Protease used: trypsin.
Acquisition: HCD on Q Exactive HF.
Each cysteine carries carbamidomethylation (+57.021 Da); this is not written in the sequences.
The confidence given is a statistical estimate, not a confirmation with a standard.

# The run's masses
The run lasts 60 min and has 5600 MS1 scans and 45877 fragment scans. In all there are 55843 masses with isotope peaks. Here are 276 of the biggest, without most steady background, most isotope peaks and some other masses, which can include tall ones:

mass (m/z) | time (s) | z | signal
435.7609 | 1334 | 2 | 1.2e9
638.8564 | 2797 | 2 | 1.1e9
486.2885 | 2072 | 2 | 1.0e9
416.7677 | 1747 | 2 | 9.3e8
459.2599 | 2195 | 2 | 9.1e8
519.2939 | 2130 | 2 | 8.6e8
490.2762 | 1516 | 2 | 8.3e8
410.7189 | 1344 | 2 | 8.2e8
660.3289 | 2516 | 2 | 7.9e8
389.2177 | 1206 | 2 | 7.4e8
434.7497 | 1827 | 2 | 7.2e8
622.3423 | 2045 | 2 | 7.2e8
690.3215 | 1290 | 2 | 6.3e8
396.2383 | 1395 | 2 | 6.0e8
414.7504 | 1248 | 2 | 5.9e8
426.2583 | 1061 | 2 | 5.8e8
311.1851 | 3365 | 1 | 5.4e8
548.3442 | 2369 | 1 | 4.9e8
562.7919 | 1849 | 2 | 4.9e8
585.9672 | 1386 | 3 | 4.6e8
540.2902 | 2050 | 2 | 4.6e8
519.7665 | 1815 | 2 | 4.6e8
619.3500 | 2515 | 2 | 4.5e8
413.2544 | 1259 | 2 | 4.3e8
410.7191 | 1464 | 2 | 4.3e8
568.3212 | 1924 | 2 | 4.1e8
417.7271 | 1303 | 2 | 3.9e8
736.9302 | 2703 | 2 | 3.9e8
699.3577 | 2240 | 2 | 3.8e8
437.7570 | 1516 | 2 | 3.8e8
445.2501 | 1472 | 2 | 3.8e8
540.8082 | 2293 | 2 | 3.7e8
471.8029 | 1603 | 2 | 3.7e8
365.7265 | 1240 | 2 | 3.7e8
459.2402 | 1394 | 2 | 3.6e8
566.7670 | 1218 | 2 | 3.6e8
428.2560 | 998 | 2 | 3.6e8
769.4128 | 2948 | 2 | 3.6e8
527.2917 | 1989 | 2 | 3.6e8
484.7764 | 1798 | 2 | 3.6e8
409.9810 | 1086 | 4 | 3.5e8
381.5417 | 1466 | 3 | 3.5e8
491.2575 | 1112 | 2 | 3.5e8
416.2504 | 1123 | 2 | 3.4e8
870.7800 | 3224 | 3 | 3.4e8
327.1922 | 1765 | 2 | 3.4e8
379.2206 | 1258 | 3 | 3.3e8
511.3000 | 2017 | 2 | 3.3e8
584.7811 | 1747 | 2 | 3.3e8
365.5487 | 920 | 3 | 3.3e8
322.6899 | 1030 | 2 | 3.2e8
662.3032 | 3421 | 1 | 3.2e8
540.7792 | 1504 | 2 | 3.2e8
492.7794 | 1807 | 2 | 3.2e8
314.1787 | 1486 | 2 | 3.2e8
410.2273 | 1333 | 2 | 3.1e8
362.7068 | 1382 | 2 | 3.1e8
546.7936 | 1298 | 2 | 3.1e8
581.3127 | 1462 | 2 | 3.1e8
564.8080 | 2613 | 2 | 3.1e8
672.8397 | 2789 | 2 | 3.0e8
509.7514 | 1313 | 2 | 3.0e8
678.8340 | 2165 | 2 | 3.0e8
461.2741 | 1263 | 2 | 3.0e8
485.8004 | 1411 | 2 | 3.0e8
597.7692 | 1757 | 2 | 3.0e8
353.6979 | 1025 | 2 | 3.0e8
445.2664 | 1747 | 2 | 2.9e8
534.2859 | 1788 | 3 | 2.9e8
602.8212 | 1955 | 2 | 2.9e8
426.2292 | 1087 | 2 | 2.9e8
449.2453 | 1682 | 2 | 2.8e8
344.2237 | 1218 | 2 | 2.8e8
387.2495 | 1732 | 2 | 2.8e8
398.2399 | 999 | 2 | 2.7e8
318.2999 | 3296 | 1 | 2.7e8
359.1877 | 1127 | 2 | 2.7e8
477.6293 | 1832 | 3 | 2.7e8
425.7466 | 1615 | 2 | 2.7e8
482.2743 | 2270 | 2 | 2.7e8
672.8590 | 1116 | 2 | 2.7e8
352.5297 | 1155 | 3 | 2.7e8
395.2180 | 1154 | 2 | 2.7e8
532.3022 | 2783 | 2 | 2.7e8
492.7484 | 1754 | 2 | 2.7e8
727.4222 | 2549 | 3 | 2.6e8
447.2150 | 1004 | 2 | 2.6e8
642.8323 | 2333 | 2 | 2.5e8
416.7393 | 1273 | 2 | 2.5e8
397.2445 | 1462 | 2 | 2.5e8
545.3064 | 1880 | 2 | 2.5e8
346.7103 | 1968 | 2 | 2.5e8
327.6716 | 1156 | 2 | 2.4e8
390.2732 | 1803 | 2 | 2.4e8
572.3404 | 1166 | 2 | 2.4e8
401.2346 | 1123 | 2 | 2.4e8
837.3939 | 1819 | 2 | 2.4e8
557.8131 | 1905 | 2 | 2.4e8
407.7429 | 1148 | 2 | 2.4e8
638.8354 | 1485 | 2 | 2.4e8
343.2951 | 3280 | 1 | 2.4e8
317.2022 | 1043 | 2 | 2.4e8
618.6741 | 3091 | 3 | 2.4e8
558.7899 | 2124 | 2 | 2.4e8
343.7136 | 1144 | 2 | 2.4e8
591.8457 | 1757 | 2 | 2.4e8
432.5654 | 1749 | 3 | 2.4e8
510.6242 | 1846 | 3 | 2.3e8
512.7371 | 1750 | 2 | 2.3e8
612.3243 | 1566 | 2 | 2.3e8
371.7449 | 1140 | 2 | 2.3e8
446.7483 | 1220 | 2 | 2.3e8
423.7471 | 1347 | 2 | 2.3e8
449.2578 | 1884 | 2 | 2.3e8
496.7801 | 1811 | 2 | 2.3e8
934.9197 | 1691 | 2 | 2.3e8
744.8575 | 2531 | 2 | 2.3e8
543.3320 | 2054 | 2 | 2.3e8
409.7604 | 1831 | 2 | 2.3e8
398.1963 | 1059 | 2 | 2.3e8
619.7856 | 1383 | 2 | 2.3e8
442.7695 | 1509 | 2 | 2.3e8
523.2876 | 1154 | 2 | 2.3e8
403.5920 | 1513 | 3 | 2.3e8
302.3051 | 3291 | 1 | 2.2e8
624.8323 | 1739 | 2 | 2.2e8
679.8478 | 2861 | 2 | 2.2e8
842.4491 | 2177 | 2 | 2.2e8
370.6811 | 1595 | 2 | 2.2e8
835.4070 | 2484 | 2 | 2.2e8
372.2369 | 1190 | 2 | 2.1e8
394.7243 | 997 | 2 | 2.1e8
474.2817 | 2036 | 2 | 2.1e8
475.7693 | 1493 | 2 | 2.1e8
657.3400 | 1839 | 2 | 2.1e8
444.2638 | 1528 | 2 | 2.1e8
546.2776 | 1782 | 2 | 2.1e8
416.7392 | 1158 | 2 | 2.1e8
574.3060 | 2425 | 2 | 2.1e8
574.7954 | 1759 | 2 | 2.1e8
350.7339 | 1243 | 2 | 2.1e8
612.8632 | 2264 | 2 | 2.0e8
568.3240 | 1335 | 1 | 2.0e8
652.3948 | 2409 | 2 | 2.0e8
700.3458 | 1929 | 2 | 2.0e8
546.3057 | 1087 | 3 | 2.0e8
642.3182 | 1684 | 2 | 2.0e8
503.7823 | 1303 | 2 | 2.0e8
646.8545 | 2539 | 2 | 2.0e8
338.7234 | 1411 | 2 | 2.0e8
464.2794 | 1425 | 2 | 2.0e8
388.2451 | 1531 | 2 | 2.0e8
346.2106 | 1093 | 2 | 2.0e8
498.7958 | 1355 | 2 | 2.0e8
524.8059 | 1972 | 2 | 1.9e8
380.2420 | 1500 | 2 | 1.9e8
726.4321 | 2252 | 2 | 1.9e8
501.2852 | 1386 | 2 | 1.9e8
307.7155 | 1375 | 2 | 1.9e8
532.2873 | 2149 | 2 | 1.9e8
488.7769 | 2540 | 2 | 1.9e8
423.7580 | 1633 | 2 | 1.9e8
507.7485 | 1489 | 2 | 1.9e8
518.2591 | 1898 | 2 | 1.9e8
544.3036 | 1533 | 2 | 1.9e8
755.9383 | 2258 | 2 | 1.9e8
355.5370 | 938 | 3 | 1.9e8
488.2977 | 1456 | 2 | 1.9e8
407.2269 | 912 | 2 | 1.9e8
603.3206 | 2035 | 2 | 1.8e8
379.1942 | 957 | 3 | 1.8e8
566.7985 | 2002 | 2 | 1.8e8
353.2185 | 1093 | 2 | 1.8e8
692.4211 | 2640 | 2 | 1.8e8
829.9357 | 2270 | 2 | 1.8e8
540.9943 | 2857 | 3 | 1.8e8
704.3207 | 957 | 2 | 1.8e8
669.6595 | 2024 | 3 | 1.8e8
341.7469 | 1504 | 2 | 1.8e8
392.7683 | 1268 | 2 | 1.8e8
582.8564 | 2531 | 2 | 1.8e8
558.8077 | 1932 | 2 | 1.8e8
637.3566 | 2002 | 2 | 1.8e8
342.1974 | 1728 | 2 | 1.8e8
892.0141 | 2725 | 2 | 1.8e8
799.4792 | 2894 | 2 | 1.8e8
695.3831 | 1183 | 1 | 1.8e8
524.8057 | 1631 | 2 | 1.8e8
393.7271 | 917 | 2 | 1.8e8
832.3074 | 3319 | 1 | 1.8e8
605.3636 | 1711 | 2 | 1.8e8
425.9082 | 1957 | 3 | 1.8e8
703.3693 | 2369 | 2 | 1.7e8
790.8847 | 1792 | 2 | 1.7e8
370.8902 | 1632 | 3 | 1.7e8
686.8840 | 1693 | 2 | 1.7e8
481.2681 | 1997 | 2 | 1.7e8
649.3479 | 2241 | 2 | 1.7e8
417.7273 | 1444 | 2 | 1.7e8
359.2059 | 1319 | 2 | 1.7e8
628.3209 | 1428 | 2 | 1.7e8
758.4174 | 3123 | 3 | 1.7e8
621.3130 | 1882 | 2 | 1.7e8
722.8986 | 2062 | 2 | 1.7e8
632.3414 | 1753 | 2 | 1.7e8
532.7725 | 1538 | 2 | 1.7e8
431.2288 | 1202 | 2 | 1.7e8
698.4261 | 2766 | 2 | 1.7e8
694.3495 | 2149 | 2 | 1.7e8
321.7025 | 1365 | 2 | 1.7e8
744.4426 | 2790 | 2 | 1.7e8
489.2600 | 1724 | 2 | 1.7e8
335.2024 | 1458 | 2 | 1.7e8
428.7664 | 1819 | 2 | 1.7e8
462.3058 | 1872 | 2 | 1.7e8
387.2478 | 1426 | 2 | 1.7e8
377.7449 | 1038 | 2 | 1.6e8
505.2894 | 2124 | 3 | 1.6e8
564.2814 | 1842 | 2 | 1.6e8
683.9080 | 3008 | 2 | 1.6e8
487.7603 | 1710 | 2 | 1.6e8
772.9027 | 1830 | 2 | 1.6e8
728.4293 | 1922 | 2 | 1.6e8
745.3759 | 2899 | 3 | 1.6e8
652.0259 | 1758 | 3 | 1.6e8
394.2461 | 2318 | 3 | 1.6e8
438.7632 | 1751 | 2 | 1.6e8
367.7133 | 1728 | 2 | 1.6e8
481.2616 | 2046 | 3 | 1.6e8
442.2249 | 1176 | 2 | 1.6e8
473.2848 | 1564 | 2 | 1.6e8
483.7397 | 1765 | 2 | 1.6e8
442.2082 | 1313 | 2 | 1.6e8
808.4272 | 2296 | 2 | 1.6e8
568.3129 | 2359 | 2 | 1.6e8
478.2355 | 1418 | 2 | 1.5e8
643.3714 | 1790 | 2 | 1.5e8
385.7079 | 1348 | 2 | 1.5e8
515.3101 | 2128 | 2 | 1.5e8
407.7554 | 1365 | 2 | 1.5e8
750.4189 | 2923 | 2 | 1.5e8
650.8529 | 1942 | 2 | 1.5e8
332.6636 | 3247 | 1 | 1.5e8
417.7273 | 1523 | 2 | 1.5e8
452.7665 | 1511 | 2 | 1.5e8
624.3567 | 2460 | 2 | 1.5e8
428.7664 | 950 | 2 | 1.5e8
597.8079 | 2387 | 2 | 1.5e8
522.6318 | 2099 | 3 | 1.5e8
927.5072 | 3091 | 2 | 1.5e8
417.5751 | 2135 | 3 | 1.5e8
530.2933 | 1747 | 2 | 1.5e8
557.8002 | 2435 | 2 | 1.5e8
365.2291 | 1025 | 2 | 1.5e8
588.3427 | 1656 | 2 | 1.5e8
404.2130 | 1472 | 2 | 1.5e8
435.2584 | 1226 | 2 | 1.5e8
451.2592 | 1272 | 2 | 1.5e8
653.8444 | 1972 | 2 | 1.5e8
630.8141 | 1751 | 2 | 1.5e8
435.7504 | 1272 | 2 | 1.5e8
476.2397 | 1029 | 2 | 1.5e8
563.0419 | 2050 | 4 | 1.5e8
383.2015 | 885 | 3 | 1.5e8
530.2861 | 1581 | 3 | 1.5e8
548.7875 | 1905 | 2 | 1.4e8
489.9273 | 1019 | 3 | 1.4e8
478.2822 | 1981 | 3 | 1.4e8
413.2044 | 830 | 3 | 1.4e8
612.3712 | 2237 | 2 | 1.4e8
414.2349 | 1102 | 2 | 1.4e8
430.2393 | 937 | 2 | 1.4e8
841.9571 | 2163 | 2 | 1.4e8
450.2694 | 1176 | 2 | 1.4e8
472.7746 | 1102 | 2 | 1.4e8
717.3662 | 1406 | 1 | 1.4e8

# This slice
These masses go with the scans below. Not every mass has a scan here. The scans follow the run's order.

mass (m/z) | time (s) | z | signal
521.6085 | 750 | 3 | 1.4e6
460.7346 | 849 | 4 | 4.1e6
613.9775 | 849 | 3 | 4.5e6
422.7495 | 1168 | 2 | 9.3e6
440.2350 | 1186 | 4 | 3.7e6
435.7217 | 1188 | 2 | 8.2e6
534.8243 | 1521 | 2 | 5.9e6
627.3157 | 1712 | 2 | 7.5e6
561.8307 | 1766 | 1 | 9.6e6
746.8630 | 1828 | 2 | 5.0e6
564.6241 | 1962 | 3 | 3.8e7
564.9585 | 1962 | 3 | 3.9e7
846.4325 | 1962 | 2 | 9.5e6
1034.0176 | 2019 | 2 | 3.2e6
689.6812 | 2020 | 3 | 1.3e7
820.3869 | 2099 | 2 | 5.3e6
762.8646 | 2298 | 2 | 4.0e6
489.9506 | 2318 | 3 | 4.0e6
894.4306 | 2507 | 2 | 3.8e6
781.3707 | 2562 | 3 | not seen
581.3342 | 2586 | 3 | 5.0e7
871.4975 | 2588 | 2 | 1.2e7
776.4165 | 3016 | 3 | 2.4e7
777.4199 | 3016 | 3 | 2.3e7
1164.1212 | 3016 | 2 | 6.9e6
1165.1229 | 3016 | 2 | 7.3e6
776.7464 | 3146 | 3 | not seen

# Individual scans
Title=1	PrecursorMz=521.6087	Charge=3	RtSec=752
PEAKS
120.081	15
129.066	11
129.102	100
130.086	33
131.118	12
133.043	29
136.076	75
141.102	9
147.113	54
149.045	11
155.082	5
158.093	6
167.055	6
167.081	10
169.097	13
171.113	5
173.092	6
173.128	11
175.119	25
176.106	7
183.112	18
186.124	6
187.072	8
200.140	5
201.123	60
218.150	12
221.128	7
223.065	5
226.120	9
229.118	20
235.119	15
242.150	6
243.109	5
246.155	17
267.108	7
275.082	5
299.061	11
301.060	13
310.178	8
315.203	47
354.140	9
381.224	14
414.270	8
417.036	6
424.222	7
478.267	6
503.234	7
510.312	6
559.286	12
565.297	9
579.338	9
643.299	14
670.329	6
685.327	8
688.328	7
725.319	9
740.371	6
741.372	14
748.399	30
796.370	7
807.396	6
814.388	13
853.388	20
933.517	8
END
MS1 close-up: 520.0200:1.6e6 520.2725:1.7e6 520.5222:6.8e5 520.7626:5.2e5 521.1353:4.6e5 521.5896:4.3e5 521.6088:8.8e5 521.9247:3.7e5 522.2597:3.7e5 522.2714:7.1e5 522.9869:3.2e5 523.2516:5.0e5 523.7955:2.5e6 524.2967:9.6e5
Fragment assignments: y(1)-18 129.102, imm(Y) 136.076, y(2)-17 201.123, y(1) 147.113, y(3) 315.203, y(1)-17 130.086, imm(C(cam)) 133.043, y(8) 853.388, y(2) 218.150, y(6) 725.319, y(5) 565.297, b(6)-18 579.338, y(7) 796.370, internal IGA 242.150, b(5) 510.312, y(4) 478.267, y(2)-18 200.140
Match: ARKPGSIGACSYPAK (confidence 0.99)

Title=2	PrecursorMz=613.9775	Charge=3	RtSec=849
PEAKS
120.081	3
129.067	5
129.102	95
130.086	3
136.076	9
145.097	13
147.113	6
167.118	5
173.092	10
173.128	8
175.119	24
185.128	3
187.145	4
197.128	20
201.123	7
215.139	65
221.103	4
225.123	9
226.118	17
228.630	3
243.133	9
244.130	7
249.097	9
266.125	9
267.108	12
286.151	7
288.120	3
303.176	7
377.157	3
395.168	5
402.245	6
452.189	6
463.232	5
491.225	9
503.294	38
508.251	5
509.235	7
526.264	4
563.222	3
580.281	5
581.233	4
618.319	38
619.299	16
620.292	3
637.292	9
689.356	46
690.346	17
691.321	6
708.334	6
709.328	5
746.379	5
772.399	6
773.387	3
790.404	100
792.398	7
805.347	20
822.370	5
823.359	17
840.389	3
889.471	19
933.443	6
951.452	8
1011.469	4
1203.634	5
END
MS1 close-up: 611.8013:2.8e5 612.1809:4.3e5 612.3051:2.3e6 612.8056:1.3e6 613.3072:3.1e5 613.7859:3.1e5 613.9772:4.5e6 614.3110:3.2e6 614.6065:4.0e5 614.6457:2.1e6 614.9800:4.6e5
Fragment assignments: y(7) 790.404, a(2) 215.139, y(6) 689.356, y(4) 503.294, y(5) 618.319, y(1) 175.119, b(7)-18 805.347, y(8) 889.471, b(7) 823.359, internal TA-28 145.097, internal EH 267.108, internal TA 173.092, internal HQ 266.125, b(4)-18 491.225, b(2)-18 225.123, internal EH-18 249.097, b(2) 243.133, b(5) 637.292, internal VT-28 173.128, b(8) 951.452, internal DK 244.130, y(2)-17 286.151, y(2) 303.176, internal VT 201.123, b(4) 509.235, y(7)-18 772.399, b(6) 708.334, internal HQAD 452.189, b(8)-18 933.443, y(3) 402.245, internal EHQ 395.168, internal IEHQ 508.251, y(11) 1203.634, internal EHQ-18 377.157, internal TAD 288.120, y(7)-17 773.387
Match: EIEHQADKVTADTVQR (confidence 0.99)

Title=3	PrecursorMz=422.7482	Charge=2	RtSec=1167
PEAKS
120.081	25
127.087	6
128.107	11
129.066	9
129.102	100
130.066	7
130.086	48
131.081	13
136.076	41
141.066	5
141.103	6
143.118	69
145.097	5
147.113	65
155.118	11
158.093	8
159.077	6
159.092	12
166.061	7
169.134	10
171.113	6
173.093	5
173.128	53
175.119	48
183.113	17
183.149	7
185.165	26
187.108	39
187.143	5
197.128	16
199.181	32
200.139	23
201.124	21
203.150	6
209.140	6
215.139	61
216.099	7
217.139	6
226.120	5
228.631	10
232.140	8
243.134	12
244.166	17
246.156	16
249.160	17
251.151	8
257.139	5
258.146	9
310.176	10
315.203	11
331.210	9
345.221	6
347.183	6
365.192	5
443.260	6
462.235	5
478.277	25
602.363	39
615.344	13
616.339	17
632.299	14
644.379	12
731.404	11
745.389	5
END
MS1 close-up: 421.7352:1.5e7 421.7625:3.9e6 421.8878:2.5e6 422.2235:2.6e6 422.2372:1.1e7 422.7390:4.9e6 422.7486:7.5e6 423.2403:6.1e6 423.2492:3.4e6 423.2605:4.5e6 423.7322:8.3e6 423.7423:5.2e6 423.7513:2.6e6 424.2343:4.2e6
Fragment assignments: a(2) 215.139, y(1) 175.119, y(6) 602.363, b(2) 243.134, y(7) 731.404, y(1)-17 158.093, y(2) 232.140, y(3) 345.221
Match: LESGIIGR (confidence 0.65) / another sequence or form (confidence 0.35)

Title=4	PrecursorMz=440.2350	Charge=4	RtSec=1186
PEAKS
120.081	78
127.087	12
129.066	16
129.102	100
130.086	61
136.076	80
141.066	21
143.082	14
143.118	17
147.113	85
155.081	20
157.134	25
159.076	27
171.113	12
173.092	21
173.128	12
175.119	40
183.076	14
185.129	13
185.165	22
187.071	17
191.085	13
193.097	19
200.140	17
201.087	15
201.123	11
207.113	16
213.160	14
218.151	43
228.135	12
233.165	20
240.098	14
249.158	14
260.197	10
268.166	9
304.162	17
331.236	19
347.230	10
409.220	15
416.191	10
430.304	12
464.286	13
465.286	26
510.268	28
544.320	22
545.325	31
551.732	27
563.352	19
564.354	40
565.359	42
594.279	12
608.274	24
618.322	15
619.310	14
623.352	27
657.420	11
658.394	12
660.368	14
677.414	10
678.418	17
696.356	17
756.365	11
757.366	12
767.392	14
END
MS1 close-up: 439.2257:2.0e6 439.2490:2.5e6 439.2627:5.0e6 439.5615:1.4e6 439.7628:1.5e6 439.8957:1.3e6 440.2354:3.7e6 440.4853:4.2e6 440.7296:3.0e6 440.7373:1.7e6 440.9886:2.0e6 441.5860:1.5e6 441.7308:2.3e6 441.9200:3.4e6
Fragment assignments: y(1)-18 129.102, y(1) 147.113, imm(Y) 136.076, y(1)-17 130.086, y(2) 218.151, b(10)(2+) 608.274, y(3) 331.236, y(2)-18 200.140, a(2) 143.118, b(2) 171.113, y(4) 430.304, y(2)-17 201.123
Match: LGETYRDHENIVIAK (confidence 0.99)

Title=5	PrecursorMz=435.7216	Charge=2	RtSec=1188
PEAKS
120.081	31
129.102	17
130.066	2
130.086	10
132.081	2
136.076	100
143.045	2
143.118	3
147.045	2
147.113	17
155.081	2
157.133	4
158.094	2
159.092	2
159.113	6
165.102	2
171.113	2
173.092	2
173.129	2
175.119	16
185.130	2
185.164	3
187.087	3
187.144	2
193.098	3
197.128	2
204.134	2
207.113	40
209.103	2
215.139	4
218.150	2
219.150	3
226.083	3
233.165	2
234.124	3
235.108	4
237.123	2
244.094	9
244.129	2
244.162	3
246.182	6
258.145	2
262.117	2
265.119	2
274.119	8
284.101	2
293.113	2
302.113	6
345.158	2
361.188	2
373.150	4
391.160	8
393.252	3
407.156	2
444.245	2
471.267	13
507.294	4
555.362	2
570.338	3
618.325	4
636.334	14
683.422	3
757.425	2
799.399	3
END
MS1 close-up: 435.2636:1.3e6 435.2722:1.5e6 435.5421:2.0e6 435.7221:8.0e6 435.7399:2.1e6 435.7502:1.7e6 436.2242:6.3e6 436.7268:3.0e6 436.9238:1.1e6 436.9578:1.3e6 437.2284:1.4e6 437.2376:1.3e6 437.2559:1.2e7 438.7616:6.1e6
Fragment assignments: imm(Y) 136.076, a(2) 207.113, imm(F) 120.081, y(1)-18 129.102, y(1) 147.113, y(5) 636.334, y(1)-17 130.086, internal EN 244.094, internal ENF 391.160, y(2) 246.182, y(4) 507.294, b(2) 235.108, y(5)-18 618.325, internal ENF-18 373.150, y(3) 393.252, y(6) 799.399, internal NF-28 234.124, internal EN-18 226.083, internal YE 293.113, internal NF 262.117, internal YE-28 265.119, internal YEN 407.156, internal NFV 361.188
Match: AYENFVK (confidence 0.99)

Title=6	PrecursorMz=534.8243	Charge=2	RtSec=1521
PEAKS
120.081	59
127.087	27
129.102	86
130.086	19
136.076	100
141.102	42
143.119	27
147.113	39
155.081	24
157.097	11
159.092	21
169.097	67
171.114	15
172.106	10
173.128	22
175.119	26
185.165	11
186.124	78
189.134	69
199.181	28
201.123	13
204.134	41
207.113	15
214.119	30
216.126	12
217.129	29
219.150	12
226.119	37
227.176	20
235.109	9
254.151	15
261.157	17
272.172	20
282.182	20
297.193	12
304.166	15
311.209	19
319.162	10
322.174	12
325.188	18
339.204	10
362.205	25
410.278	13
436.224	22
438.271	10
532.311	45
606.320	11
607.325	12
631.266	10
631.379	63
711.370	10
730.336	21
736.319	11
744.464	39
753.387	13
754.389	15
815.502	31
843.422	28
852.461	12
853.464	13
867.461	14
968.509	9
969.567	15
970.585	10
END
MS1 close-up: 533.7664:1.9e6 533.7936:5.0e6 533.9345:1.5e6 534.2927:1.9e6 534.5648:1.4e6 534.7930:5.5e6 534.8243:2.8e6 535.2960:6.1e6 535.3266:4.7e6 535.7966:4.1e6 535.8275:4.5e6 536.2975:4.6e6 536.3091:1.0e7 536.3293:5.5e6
Fragment assignments: a(2) 129.102, y(6) 631.379, y(5) 532.311, y(7) 744.464, y(1) 147.113, internal GPA 226.119, y(8) 815.502, y(3) 362.205, internal PAI 282.182, y(1)-17 130.086, b(4) 325.188, y(2) 261.157, y(10) 969.567, b(3) 254.151, a(5) 410.278, a(4) 297.193, b(2) 157.097, b(5) 438.271, internal GPAI 339.204
Match: VGPAIVGITNK (confidence 0.99)

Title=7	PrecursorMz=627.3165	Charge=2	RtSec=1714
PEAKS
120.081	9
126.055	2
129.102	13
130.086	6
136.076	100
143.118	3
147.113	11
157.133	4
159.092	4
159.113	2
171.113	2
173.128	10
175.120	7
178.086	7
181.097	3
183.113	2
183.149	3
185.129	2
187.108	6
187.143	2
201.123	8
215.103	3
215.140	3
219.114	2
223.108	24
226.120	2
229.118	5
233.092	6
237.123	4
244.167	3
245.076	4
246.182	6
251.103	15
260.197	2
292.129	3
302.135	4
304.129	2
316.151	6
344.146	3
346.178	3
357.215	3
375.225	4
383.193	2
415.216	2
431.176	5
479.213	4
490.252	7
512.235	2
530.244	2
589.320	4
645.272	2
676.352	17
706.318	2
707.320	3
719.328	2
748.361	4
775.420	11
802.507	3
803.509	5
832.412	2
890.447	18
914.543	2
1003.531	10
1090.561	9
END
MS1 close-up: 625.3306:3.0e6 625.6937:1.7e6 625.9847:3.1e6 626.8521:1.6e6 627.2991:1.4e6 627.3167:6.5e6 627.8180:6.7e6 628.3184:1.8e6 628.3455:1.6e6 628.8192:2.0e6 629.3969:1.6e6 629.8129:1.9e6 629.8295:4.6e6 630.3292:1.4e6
Fragment assignments: imm(Y) 136.076, a(2) 223.108, y(8) 890.447, y(6) 676.352, b(2) 251.103, y(1)-18 129.102, y(7) 775.420, y(1) 147.113, internal SL-28 173.128, y(9) 1003.531, y(10) 1090.561, internal SL 201.123, y(4) 490.252, y(1)-17 130.086, y(2) 246.182, b(2)-18 233.092, internal SLD 316.151, internal VS 187.108, internal SVDE 431.176, internal LD 229.118, internal DVS 302.135, y(5) 589.320, b(4) 479.213, internal DE 245.076, y(3) 375.225, internal VDE 344.146, y(3)-18 357.215, b(3)-18 346.178, internal DV 215.103, internal SLDV 415.216, internal SL-18 183.113, internal VS-28 159.113
Match: YSLDVSVDEVK (confidence 0.99)

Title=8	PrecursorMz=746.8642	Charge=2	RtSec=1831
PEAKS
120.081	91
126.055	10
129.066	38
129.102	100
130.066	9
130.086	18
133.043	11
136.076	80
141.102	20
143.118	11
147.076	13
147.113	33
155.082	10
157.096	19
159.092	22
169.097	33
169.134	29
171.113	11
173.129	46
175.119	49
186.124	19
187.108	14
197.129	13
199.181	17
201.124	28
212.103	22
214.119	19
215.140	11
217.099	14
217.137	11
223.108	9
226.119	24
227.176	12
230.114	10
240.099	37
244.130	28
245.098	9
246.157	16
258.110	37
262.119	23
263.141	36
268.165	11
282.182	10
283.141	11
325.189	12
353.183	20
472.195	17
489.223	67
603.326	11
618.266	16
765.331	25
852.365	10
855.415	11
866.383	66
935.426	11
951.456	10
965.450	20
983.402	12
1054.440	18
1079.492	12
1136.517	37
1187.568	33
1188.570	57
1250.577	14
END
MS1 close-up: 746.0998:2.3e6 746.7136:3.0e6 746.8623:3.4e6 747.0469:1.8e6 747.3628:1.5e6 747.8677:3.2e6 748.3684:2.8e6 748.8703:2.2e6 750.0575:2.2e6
Fragment assignments: a(2) 129.102, imm(F) 120.081, y(4) 489.223, y(7) 866.383, y(1) 175.119, y(10) 1136.517, b(3) 244.130, y(6) 765.331, b(3)-18 226.119, y(8) 965.450, b(2) 157.096, y(4)-17 472.195, y(5) 618.266, y(9) 1079.492, imm(C(cam)) 133.043
Match: GVSIGNVTFEPGCR (confidence 0.99)

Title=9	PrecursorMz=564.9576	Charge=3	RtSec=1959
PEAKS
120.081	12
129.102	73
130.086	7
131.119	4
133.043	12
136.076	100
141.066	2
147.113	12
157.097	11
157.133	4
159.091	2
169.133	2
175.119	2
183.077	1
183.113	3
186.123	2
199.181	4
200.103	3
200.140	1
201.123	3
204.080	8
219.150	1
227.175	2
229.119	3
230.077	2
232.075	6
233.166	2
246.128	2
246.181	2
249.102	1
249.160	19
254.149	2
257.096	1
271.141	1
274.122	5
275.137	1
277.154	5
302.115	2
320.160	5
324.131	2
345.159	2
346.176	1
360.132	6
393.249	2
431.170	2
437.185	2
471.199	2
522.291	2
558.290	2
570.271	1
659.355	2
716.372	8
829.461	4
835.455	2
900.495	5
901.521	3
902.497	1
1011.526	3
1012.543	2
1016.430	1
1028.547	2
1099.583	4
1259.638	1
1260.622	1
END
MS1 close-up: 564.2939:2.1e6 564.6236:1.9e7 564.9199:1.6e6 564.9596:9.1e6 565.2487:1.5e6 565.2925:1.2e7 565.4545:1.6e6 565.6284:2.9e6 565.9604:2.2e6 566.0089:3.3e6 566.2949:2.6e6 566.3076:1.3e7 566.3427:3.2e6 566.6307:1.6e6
Fragment assignments: imm(Y) 136.076, a(2) 129.102, internal YL-28 249.160, imm(C(cam)) 133.043, imm(F) 120.081, y(1) 147.113, b(2) 157.097, internal CA-28 204.080, y(6) 716.372, y(1)-17 130.086, internal CA 232.075, internal CAQ 360.132, y(8) 900.495, b(3) 320.160, internal LC 274.122, internal YL 277.154, y(7) 829.461, y(10) 1099.583, internal AQ 200.103, y(9)-17 1011.526, internal CAQA 431.170, y(2) 246.181, y(9) 1028.547, y(4) 522.291, y(3) 393.249, internal LC-28 246.128, internal YLC 437.185, internal GHE 324.131, internal LCA 345.159, internal GHEF 471.199, y(5) 659.355, internal AQA 271.141
Match: GVYLCAQALGHEFVK with an M+1 precursor (confidence 0.99)

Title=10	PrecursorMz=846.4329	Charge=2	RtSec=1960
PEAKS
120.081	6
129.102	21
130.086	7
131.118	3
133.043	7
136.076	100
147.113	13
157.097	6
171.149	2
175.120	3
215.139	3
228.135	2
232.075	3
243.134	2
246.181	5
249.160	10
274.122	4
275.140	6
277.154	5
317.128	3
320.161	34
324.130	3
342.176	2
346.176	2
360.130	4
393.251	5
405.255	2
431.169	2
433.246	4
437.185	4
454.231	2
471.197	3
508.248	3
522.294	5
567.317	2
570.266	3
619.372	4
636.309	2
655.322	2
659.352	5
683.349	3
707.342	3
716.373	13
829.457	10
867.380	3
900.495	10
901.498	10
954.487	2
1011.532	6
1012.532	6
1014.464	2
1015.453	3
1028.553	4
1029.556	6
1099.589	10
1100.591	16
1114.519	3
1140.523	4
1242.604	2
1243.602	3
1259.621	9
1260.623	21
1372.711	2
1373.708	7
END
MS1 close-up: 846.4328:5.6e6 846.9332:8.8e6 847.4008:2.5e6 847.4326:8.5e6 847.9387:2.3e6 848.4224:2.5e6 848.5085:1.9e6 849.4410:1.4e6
Fragment assignments: imm(Y) 136.076, b(3) 320.161, a(2) 129.102, y(6) 716.373, y(1) 147.113, y(8) iso1 901.498, y(10) 1099.589, internal YL-28 249.160, y(8) 900.495, y(7) 829.457, y(11) 1259.621, y(1)-17 130.086, imm(C(cam)) 133.043, y(9)-17 iso1 1012.532, y(9)-17 1011.532, b(2) 157.097, imm(F) 120.081, y(5) 659.352, y(3) 393.251, y(4) 522.294, internal YL 277.154, y(2) 246.181, y(9) 1028.553, b(4) 433.246, internal LC 274.122, internal YLC 437.185, internal CA 232.075, y(11)-17 iso1 1243.602, internal GHEF 471.197, internal GHE 324.130, y(11)-17 1242.604, y(12) 1372.711, internal CAQA 431.169
Match: GVYLCAQALGHEFVK (confidence 0.99)

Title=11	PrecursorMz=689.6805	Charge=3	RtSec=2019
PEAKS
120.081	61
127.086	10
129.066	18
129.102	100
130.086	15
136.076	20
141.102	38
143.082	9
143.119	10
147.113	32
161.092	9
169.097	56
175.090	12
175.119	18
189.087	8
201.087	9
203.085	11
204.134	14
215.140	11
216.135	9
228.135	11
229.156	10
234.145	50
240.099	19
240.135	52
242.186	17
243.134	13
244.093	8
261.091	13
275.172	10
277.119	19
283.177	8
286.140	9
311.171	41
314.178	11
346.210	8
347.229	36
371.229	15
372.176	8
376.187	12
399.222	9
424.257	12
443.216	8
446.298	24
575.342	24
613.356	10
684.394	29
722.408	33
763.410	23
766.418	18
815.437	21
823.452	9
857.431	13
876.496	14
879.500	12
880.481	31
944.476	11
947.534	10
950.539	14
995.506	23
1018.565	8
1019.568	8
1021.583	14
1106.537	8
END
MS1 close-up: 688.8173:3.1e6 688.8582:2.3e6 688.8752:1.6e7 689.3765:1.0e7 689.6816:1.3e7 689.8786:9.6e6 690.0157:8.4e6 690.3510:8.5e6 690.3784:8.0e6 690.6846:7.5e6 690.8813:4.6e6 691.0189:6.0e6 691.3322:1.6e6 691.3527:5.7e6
Fragment assignments: y(1)-18 129.102, imm(F) 120.081, y(2) 234.145, y(3) 347.229, y(6) 722.408, y(1) 147.113, y(8) 880.481, b(6) 684.394, y(4) 446.298, y(5) 575.342, y(9) 995.506, b(7) 815.437, b(2) 242.186, b(3) 371.229, y(1)-17 130.086, internal FEV 376.187, y(4)-17(2+) 215.140, b(8) 944.476, b(5) 613.356, y(2)-18 216.135, y(7) 823.452, internal ELEA 443.216, y(10)-17 1106.537, internal ELE 372.176
Match: LKELEAMEQDGTFEVLSK (confidence 0.99)

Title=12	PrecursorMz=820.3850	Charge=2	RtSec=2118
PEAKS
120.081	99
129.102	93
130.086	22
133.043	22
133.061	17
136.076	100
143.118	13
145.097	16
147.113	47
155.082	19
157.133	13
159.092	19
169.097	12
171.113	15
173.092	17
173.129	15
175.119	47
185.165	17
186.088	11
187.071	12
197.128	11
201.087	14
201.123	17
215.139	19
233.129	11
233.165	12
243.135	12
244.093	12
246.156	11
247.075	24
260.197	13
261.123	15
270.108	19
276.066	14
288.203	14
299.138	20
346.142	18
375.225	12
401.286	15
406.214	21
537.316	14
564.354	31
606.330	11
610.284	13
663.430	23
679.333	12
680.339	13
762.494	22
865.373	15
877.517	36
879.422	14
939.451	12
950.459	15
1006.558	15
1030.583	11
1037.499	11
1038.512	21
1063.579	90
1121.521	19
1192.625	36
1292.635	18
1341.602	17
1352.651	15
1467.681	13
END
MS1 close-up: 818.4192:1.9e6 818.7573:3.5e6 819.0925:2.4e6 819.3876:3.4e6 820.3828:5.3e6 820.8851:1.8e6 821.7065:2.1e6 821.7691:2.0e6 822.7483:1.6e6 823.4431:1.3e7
Fragment assignments: imm(Y) 136.076, y(9) 1063.579, y(1) 175.119, y(7) 877.517, y(10) 1192.625, y(4) 564.354, imm(C(cam)) 133.043, y(6) 762.494, b(3)-18 270.108, b(2)-18 155.082, b(2) 173.092, a(2) 145.097, y(3) 401.286, y(11) 1352.651, y(8) 1006.558, y(2) 288.203, y(12) 1467.681
Match: ATDCEGEDVVYLLR (confidence 0.99)

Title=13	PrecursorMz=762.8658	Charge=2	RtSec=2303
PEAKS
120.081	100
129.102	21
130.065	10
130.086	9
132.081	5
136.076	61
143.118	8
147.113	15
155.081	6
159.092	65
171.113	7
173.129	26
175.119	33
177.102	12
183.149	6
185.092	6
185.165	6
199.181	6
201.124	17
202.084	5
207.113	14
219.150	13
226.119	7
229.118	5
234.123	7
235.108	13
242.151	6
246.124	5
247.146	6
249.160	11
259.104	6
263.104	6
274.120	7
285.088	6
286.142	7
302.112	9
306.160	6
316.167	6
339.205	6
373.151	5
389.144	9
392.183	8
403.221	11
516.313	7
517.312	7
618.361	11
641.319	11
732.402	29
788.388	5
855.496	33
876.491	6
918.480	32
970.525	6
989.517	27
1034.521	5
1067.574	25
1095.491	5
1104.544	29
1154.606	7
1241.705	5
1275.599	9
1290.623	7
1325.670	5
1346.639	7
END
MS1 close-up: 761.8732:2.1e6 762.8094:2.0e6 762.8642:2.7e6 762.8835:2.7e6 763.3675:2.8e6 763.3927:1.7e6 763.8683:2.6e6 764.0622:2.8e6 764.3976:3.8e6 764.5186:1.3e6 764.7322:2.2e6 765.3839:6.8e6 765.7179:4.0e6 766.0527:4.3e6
Fragment assignments: imm(F) 120.081, imm(W) 159.092, y(1) 175.119, y(7) 918.480, y(9) 1104.544, y(6) 732.402, y(8) 989.517, a(2) 207.113, b(2) 235.108, y(5) 618.361, internal SWD 389.144, internal WD 302.112, y(4) 517.312, y(10) 1290.623, internal SW 274.120, internal LQ 242.151, internal SW-28 246.124, internal WDA 373.151
Match: FSWDAWNTTLQR (confidence 0.99)

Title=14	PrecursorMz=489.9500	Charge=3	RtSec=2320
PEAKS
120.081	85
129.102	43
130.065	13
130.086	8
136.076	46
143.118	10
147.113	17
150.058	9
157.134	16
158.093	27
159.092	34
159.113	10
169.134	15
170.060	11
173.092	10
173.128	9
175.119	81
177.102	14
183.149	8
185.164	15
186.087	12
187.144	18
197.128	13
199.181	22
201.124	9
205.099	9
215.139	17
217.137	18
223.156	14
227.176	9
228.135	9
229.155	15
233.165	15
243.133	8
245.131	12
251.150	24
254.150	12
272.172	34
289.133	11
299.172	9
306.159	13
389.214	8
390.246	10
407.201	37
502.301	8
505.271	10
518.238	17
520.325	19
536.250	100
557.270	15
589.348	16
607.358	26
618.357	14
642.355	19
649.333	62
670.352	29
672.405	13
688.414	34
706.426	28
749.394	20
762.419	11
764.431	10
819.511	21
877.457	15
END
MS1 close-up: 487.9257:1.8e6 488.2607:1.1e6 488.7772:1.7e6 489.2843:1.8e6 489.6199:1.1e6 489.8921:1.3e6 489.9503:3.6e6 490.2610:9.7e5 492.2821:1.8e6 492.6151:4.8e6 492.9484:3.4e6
Fragment assignments: y(4) 536.250, y(1) 175.119, y(5) 649.333, a(2) 129.102, b(7)-18 688.414, b(7) 706.426, y(1)-17 158.093, b(6) 607.358, internal LH 251.150, internal LI-28 199.181, b(8) 819.511, b(5) 520.325, internal IE-28 215.139, y(4)-18 518.238, b(6)-18 589.348, internal LH-28 223.156, y(2) 306.159, y(6) 762.419, y(2)-17 289.133, internal LS 201.124, internal LI 227.176, internal LS-28 173.128, internal IE 243.133
Match: GVLHLSVLIETMR (confidence 0.99)

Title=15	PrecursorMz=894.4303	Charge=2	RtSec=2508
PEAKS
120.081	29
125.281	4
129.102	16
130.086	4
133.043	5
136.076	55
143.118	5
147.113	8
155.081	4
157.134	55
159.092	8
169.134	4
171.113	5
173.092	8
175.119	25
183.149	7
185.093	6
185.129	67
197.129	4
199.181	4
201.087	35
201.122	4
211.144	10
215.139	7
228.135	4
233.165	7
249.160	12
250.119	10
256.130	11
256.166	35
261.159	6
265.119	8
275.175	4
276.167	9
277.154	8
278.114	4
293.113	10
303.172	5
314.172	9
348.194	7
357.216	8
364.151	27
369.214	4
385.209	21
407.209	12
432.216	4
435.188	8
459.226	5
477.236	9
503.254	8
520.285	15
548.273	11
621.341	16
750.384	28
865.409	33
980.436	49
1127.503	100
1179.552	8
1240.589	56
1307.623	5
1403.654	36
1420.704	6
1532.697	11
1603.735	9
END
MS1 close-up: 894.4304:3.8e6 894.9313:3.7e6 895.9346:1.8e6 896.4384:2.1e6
Fragment assignments: y(9) 1127.503, b(2) 185.129, y(10) 1240.589, imm(Y) 136.076, a(2) 157.134, y(8) 980.436, y(11) 1403.654, b(3) 256.166, internal AE 201.087, y(7) 865.409, imm(F) 120.081, y(6) 750.384, internal AEY 364.151, y(1) 175.119, b(4) 385.209, y(5) 621.341, y(3) 407.209, internal YL-28 249.160, y(12) 1532.697, b(5) 548.273, internal EY 293.113, internal LAEY 477.236, y(13) 1603.735, y(2) 276.167, internal LAE 314.172, a(4) 357.216, internal AE-28 173.092, internal YL 277.154, internal EY-28 265.119, internal TL 215.139, internal LF-28 233.165, internal LF 261.159, internal TL-18 197.129
Match: ALAEYLFDDETLMTR (confidence 0.99)

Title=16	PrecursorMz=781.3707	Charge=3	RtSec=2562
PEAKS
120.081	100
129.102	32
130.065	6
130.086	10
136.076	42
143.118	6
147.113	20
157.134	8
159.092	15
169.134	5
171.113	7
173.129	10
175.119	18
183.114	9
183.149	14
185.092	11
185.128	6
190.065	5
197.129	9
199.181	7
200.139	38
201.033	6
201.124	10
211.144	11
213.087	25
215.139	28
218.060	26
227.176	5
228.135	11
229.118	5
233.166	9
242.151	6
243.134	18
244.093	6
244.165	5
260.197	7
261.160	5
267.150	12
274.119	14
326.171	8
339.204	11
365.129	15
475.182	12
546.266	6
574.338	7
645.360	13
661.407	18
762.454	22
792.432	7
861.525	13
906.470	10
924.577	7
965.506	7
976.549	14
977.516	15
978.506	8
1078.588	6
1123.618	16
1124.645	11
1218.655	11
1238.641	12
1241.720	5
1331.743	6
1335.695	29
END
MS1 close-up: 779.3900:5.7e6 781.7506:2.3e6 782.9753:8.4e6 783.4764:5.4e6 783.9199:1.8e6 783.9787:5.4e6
Fragment assignments: imm(F) 120.081, y(1)-18 129.102, b(2) 218.060, y(1) 147.113, y(9) 977.516, b(3) 365.129, y(6) 645.360, internal PLQ 339.204, y(8) 906.470, y(1)-17 130.086, internal IDP 326.171, y(7) 792.432, y(2) 260.197, y(10)-17(2+) 546.266, a(2) 190.065
Match: GCFIDPLQSNTMANFAANELK with an M+1 precursor (confidence 0.90)

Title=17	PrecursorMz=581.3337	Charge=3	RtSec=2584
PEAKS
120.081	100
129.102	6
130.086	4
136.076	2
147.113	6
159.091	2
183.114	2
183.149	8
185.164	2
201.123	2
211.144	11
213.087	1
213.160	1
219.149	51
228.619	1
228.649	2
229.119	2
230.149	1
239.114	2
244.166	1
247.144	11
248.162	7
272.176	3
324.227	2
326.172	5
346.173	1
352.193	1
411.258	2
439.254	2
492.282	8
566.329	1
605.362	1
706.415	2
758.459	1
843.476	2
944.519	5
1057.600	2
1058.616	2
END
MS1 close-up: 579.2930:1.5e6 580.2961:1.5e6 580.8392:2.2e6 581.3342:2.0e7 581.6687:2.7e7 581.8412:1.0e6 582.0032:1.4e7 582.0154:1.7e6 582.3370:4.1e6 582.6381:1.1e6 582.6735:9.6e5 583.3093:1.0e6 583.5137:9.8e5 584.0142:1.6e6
Fragment assignments: imm(F) 120.081, a(2) 219.149, b(2) 247.144, internal PL 211.144, internal PL-28 183.149, y(4) 492.282, y(2) 248.162, y(1)-18 129.102, y(1) 147.113, y(8) 944.519, internal LDP 326.172, y(1)-17 130.086, internal LD-28 201.123, y(9) 1057.600, y(7) 843.476, internal LD 229.119, internal TH 239.114, internal VL-28 185.164, y(6) 706.415, internal LDPL 439.254, internal PLI 324.227, y(5) 605.362, internal VL 213.160, y(2)-18 230.149, internal DP 213.087
Match: FVLDPLITHTLPFTK (confidence 0.99)

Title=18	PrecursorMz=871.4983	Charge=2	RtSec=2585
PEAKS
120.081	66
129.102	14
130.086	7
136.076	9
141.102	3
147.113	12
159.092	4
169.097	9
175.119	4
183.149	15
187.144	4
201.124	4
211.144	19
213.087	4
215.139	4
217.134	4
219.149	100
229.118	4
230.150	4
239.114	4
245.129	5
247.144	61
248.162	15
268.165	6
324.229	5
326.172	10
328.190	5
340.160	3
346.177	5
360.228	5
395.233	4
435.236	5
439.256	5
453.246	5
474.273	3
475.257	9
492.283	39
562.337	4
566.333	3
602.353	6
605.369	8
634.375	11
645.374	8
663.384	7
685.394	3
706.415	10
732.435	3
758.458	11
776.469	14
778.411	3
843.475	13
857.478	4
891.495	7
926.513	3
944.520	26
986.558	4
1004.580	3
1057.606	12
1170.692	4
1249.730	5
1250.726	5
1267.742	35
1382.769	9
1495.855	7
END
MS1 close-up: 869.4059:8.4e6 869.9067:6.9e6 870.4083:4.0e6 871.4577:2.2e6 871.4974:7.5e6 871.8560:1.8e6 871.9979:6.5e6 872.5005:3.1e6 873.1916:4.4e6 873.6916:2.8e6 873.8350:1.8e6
Same neutral mass as scan 17, at another charge and at about the same time. The peaks in common include scan 17's y(1), y(2), y(4), y(5), y(6), y(7), y(8) and y(9).
Fragment assignments: a(2) 219.149, imm(F) 120.081, b(2) 247.144, y(4) 492.283, y(11) 1267.742, y(8) 944.520, internal PL 211.144, internal PL-28 183.149, y(2) 248.162, y(1)-18 129.102, y(7) 843.475, y(1) 147.113, y(9) 1057.606, y(11)(2+) 634.375, internal LDP 326.172, y(6) 706.415, y(12) 1382.769, b(4) 475.257, y(5) 605.369, y(13) 1495.855, internal PLITHT 663.384, y(1)-17 130.086, b(11) 1250.726, internal PLI 324.229, internal ITHT 453.246, b(3) 360.228, y(11)-18 1249.730, internal PF 245.129, internal VLD 328.190, internal LDPL 439.256, internal PFT 346.177, y(10) 1170.692, internal TH 239.114, internal PF-28 217.134, internal IT 215.139, y(2)-18 230.150, internal LD 229.118, internal DP 213.087, internal PLITH 562.337, internal LD-28 201.124, y(3) 395.233, internal IT-28 187.144, b(6) 685.394, y(8)-18 926.513, y(4)-18 474.273, internal THT 340.160
Match: FVLDPLITHTLPFTK (confidence 0.99)

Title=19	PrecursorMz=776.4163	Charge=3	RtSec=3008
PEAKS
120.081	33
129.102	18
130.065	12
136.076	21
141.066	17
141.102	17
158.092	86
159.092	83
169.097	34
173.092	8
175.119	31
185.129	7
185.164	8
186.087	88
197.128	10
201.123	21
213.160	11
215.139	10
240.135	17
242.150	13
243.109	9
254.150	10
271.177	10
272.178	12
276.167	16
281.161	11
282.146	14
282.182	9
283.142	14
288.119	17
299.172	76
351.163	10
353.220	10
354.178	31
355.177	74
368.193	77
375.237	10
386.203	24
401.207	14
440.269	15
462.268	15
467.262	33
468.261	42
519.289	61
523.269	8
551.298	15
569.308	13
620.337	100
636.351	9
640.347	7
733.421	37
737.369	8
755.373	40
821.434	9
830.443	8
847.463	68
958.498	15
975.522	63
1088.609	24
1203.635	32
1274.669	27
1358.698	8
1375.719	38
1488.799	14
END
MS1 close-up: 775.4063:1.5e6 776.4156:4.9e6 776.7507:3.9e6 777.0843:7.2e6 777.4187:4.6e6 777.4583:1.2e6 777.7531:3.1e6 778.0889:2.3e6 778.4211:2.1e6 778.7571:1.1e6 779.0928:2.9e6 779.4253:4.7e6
Fragment assignments: y(6) 620.337, b(2) 186.087, a(2) 158.092, imm(W) 159.092, b(4)-18 368.193, b(3) 299.172, internal PAW 355.177, y(8) 847.463, y(9) 975.522, y(5) 519.289, internal PAWL 468.261, y(13) 1375.719, y(7) 733.421, internal PA 169.097, b(5)-18 467.262, y(11) 1203.635, y(1) 175.119, y(12) 1274.669, b(4) 386.203, y(10) 1088.609, internal LS 201.123, internal TAD 288.119, internal PA-28 141.102, y(2) 276.167, y(9)-17 958.498, y(4) 462.268, y(14) 1488.799, b(3)-17 282.146, internal IQ 242.150, internal PAWLT 569.308, b(3)-18 281.161, internal LT 215.139, internal VP 197.128, y(3) 375.237, a(3) 271.177, internal QN 243.109, b(8)-18 821.434, internal TA 173.092, y(8)-17 830.443, y(13)-17 1358.698, internal PAWLTA 640.347, internal AL 185.129
Match: NALSVPAWLTADIQNLTGSVTR (confidence 0.99)

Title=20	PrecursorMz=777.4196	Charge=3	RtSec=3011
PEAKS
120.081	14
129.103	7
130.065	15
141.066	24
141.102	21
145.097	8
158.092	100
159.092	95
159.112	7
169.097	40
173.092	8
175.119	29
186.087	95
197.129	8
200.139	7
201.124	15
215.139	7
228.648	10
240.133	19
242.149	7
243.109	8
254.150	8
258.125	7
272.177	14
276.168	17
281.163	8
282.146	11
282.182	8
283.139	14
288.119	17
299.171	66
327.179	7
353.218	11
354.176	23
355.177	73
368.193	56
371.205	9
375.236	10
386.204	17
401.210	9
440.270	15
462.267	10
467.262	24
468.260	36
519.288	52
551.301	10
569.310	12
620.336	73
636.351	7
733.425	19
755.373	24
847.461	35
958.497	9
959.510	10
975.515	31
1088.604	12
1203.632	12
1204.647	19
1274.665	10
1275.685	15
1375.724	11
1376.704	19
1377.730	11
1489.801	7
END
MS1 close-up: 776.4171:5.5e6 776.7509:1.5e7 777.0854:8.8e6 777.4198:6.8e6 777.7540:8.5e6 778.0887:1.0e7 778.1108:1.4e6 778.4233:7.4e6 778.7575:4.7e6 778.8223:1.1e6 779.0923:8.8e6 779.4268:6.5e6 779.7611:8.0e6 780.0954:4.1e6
Fragment assignments: a(2) 158.092, b(2) 186.087, imm(W) 159.092, internal PAW 355.177, y(6) 620.336, b(3) 299.171, b(4)-18 368.193, y(5) 519.288, internal PA 169.097, internal PAWL 468.260, y(8) 847.461, y(9) 975.515, y(1) 175.119, b(5)-18 467.262, internal PA-28 141.102, y(7) 733.425, internal TAD 288.119, y(2) 276.168, b(4) 386.204, internal LS 201.124, y(10) 1088.604, y(11) 1203.632, internal PAWLT 569.310, b(3)-17 282.146, y(13) 1375.724, y(4) 462.267, y(3) 375.236, y(12) 1274.665, y(9)-17 958.497, internal AWL 371.205, b(3)-18 281.163, internal TA 173.092, internal VP 197.129, internal QN 243.109, internal TA-28 145.097, internal IQ 242.149, internal AW 258.125, internal LT 215.139
Match: NALSVPAWLTADIQNLTGSVTR with an M+3 precursor (confidence 0.99)

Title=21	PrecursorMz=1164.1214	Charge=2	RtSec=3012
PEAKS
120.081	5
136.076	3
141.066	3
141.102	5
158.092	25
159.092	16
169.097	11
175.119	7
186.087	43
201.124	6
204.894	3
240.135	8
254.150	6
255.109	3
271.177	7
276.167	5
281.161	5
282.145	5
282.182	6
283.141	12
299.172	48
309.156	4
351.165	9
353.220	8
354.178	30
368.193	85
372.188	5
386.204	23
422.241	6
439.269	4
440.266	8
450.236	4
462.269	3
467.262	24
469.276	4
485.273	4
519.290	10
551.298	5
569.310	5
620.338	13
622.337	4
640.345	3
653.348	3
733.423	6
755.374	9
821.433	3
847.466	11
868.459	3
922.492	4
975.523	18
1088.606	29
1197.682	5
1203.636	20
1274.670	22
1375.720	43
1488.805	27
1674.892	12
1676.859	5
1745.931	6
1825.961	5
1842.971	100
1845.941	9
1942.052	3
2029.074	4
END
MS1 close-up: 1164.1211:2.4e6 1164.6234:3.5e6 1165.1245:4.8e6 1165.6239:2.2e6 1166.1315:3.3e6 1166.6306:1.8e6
The same neutral mass as scan 19, in a different charge state and at about the same time. The peaks in common include that scan's y(7), y(8), y(9), y(10), y(11), y(12), y(13) and y(14).
Fragment assignments: y(17) 1842.971, b(4)-18 368.193, b(3) 299.172, b(2) 186.087, y(13) 1375.720, y(10) 1088.606, y(14) 1488.805, a(2) 158.092, b(5)-18 467.262, b(4) 386.204, y(12) 1274.670, y(11) 1203.636, y(9) 975.523, imm(W) 159.092, y(6) 620.338, y(15) 1674.892, y(8) 847.466, internal PA 169.097, y(5) 519.290, a(3) 271.177, y(1) 175.119, internal LS 201.124, y(16) 1745.931, y(7) 733.423, internal PAWLT 569.310, y(17)-17 1825.961, internal PA-28 141.102, b(3)-17 282.145, b(3)-18 281.161, y(2) 276.167, internal IQNL 469.276, y(19) 2029.074, b(5) 485.273, y(4) 462.269, b(8)-18 821.433, y(18) 1942.052, internal PAWLTA 640.345
Match: NALSVPAWLTADIQNLTGSVTR (confidence 0.99)

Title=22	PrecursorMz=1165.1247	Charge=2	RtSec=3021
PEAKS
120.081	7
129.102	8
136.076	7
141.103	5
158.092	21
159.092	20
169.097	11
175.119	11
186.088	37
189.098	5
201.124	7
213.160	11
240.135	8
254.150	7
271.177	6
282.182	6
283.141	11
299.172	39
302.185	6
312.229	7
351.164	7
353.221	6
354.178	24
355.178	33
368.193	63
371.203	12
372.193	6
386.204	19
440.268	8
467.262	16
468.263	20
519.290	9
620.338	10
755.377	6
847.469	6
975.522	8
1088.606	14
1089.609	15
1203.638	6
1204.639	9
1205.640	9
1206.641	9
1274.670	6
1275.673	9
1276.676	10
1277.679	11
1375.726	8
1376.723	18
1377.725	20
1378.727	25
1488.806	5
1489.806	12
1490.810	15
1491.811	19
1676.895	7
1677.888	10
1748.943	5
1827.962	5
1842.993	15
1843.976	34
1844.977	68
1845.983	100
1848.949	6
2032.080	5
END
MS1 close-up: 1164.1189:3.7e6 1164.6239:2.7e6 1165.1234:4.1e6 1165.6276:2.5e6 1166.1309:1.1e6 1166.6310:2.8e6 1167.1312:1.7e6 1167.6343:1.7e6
Fragment assignments: b(4)-18 368.193, b(3) 299.172, b(2) 186.088, internal PAW 355.178, y(13) iso3 1378.727, a(2) 158.092, internal PAWL 468.263, y(13) iso2 1377.725, imm(W) 159.092, b(4) 386.204, y(14) iso3 1491.811, y(13) iso1 1376.723, b(5)-18 467.262, y(10) iso1 1089.609, y(17) 1842.993, y(14) iso2 1490.810, y(10) 1088.606, y(14) iso1 1489.806, y(12) iso3 1277.679, y(1) 175.119, y(6) 620.338, y(12) iso2 1276.676, y(11) iso3 1206.641, y(11) iso2 1205.640, y(5) 519.290, y(12) iso1 1275.673, y(11) iso1 1204.639, y(13) 1375.726, y(9) 975.522, b(18)-17 1848.949, y(11) 1203.638, y(12) 1274.670, y(8) 847.469, a(3) 271.177, y(14) 1488.806
Match: NALSVPAWLTADIQNLTGSVTR with an M+2 precursor (confidence 0.99)

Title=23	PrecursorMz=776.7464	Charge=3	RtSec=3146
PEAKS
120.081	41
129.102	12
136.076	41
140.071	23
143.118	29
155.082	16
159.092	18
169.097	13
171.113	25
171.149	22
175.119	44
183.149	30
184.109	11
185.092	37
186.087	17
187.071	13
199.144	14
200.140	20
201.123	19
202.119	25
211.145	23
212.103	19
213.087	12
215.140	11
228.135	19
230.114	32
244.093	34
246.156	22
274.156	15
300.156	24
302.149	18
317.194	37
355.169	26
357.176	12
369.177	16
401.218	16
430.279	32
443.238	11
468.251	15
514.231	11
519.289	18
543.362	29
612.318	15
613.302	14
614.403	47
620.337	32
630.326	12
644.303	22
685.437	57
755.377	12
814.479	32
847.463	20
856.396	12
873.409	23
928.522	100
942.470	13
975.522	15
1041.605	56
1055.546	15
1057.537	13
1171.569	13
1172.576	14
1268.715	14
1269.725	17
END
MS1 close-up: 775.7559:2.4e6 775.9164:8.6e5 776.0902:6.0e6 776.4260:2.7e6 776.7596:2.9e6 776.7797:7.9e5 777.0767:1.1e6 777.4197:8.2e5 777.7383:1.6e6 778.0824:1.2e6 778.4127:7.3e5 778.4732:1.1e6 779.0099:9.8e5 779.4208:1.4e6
Against scan 21, this peptide measures about 0.99 Da heavier. Recurring here: that scan's y(1), y(5), y(6), y(8) and y(9). Shifted by that mass: that scan's b(2) to 187.071, b(3) to 300.156.
Fragment assignments: y(1) 175.119, y(6) 620.337, b(3) 300.156, y(8) 847.463, imm(W) 159.092, y(5) 519.289, b(4)-18 369.177, y(9) 975.522, b(2) 187.071
Match: N(+0.98)ALSVPAWLTADIQNLTGSVTR (confidence 0.90)

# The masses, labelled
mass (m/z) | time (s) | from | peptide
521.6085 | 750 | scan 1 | ARKPGSIGACSYPAK
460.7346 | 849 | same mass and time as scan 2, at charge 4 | EIEHQADKVTADTVQR
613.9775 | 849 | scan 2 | EIEHQADKVTADTVQR
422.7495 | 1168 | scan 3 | LESGIIGR (uncertain)
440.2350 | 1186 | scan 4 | LGETYRDHENIVIAK
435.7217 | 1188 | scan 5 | AYENFVK
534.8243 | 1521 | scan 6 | VGPAIVGITNK
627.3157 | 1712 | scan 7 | YSLDVSVDEVK
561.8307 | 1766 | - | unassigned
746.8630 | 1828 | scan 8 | GVSIGNVTFEPGCR
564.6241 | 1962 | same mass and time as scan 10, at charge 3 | GVYLCAQALGHEFVK
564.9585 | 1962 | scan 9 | GVYLCAQALGHEFVK with an M+1 precursor
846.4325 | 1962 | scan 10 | GVYLCAQALGHEFVK
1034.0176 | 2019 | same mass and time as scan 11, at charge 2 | LKELEAMEQDGTFEVLSK
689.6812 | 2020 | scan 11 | LKELEAMEQDGTFEVLSK
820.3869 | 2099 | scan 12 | ATDCEGEDVVYLLR
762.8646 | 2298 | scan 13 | FSWDAWNTTLQR
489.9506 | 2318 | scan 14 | GVLHLSVLIETMR
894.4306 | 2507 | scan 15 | ALAEYLFDDETLMTR
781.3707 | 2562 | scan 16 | GCFIDPLQSNTMANFAANELK with an M+1 precursor
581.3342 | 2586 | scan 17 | FVLDPLITHTLPFTK
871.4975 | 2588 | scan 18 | FVLDPLITHTLPFTK
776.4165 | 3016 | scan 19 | NALSVPAWLTADIQNLTGSVTR
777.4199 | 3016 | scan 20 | NALSVPAWLTADIQNLTGSVTR with an M+3 precursor
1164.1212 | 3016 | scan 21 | NALSVPAWLTADIQNLTGSVTR
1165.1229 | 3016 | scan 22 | NALSVPAWLTADIQNLTGSVTR with an M+2 precursor
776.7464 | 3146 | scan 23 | N(+0.98)ALSVPAWLTADIQNLTGSVTR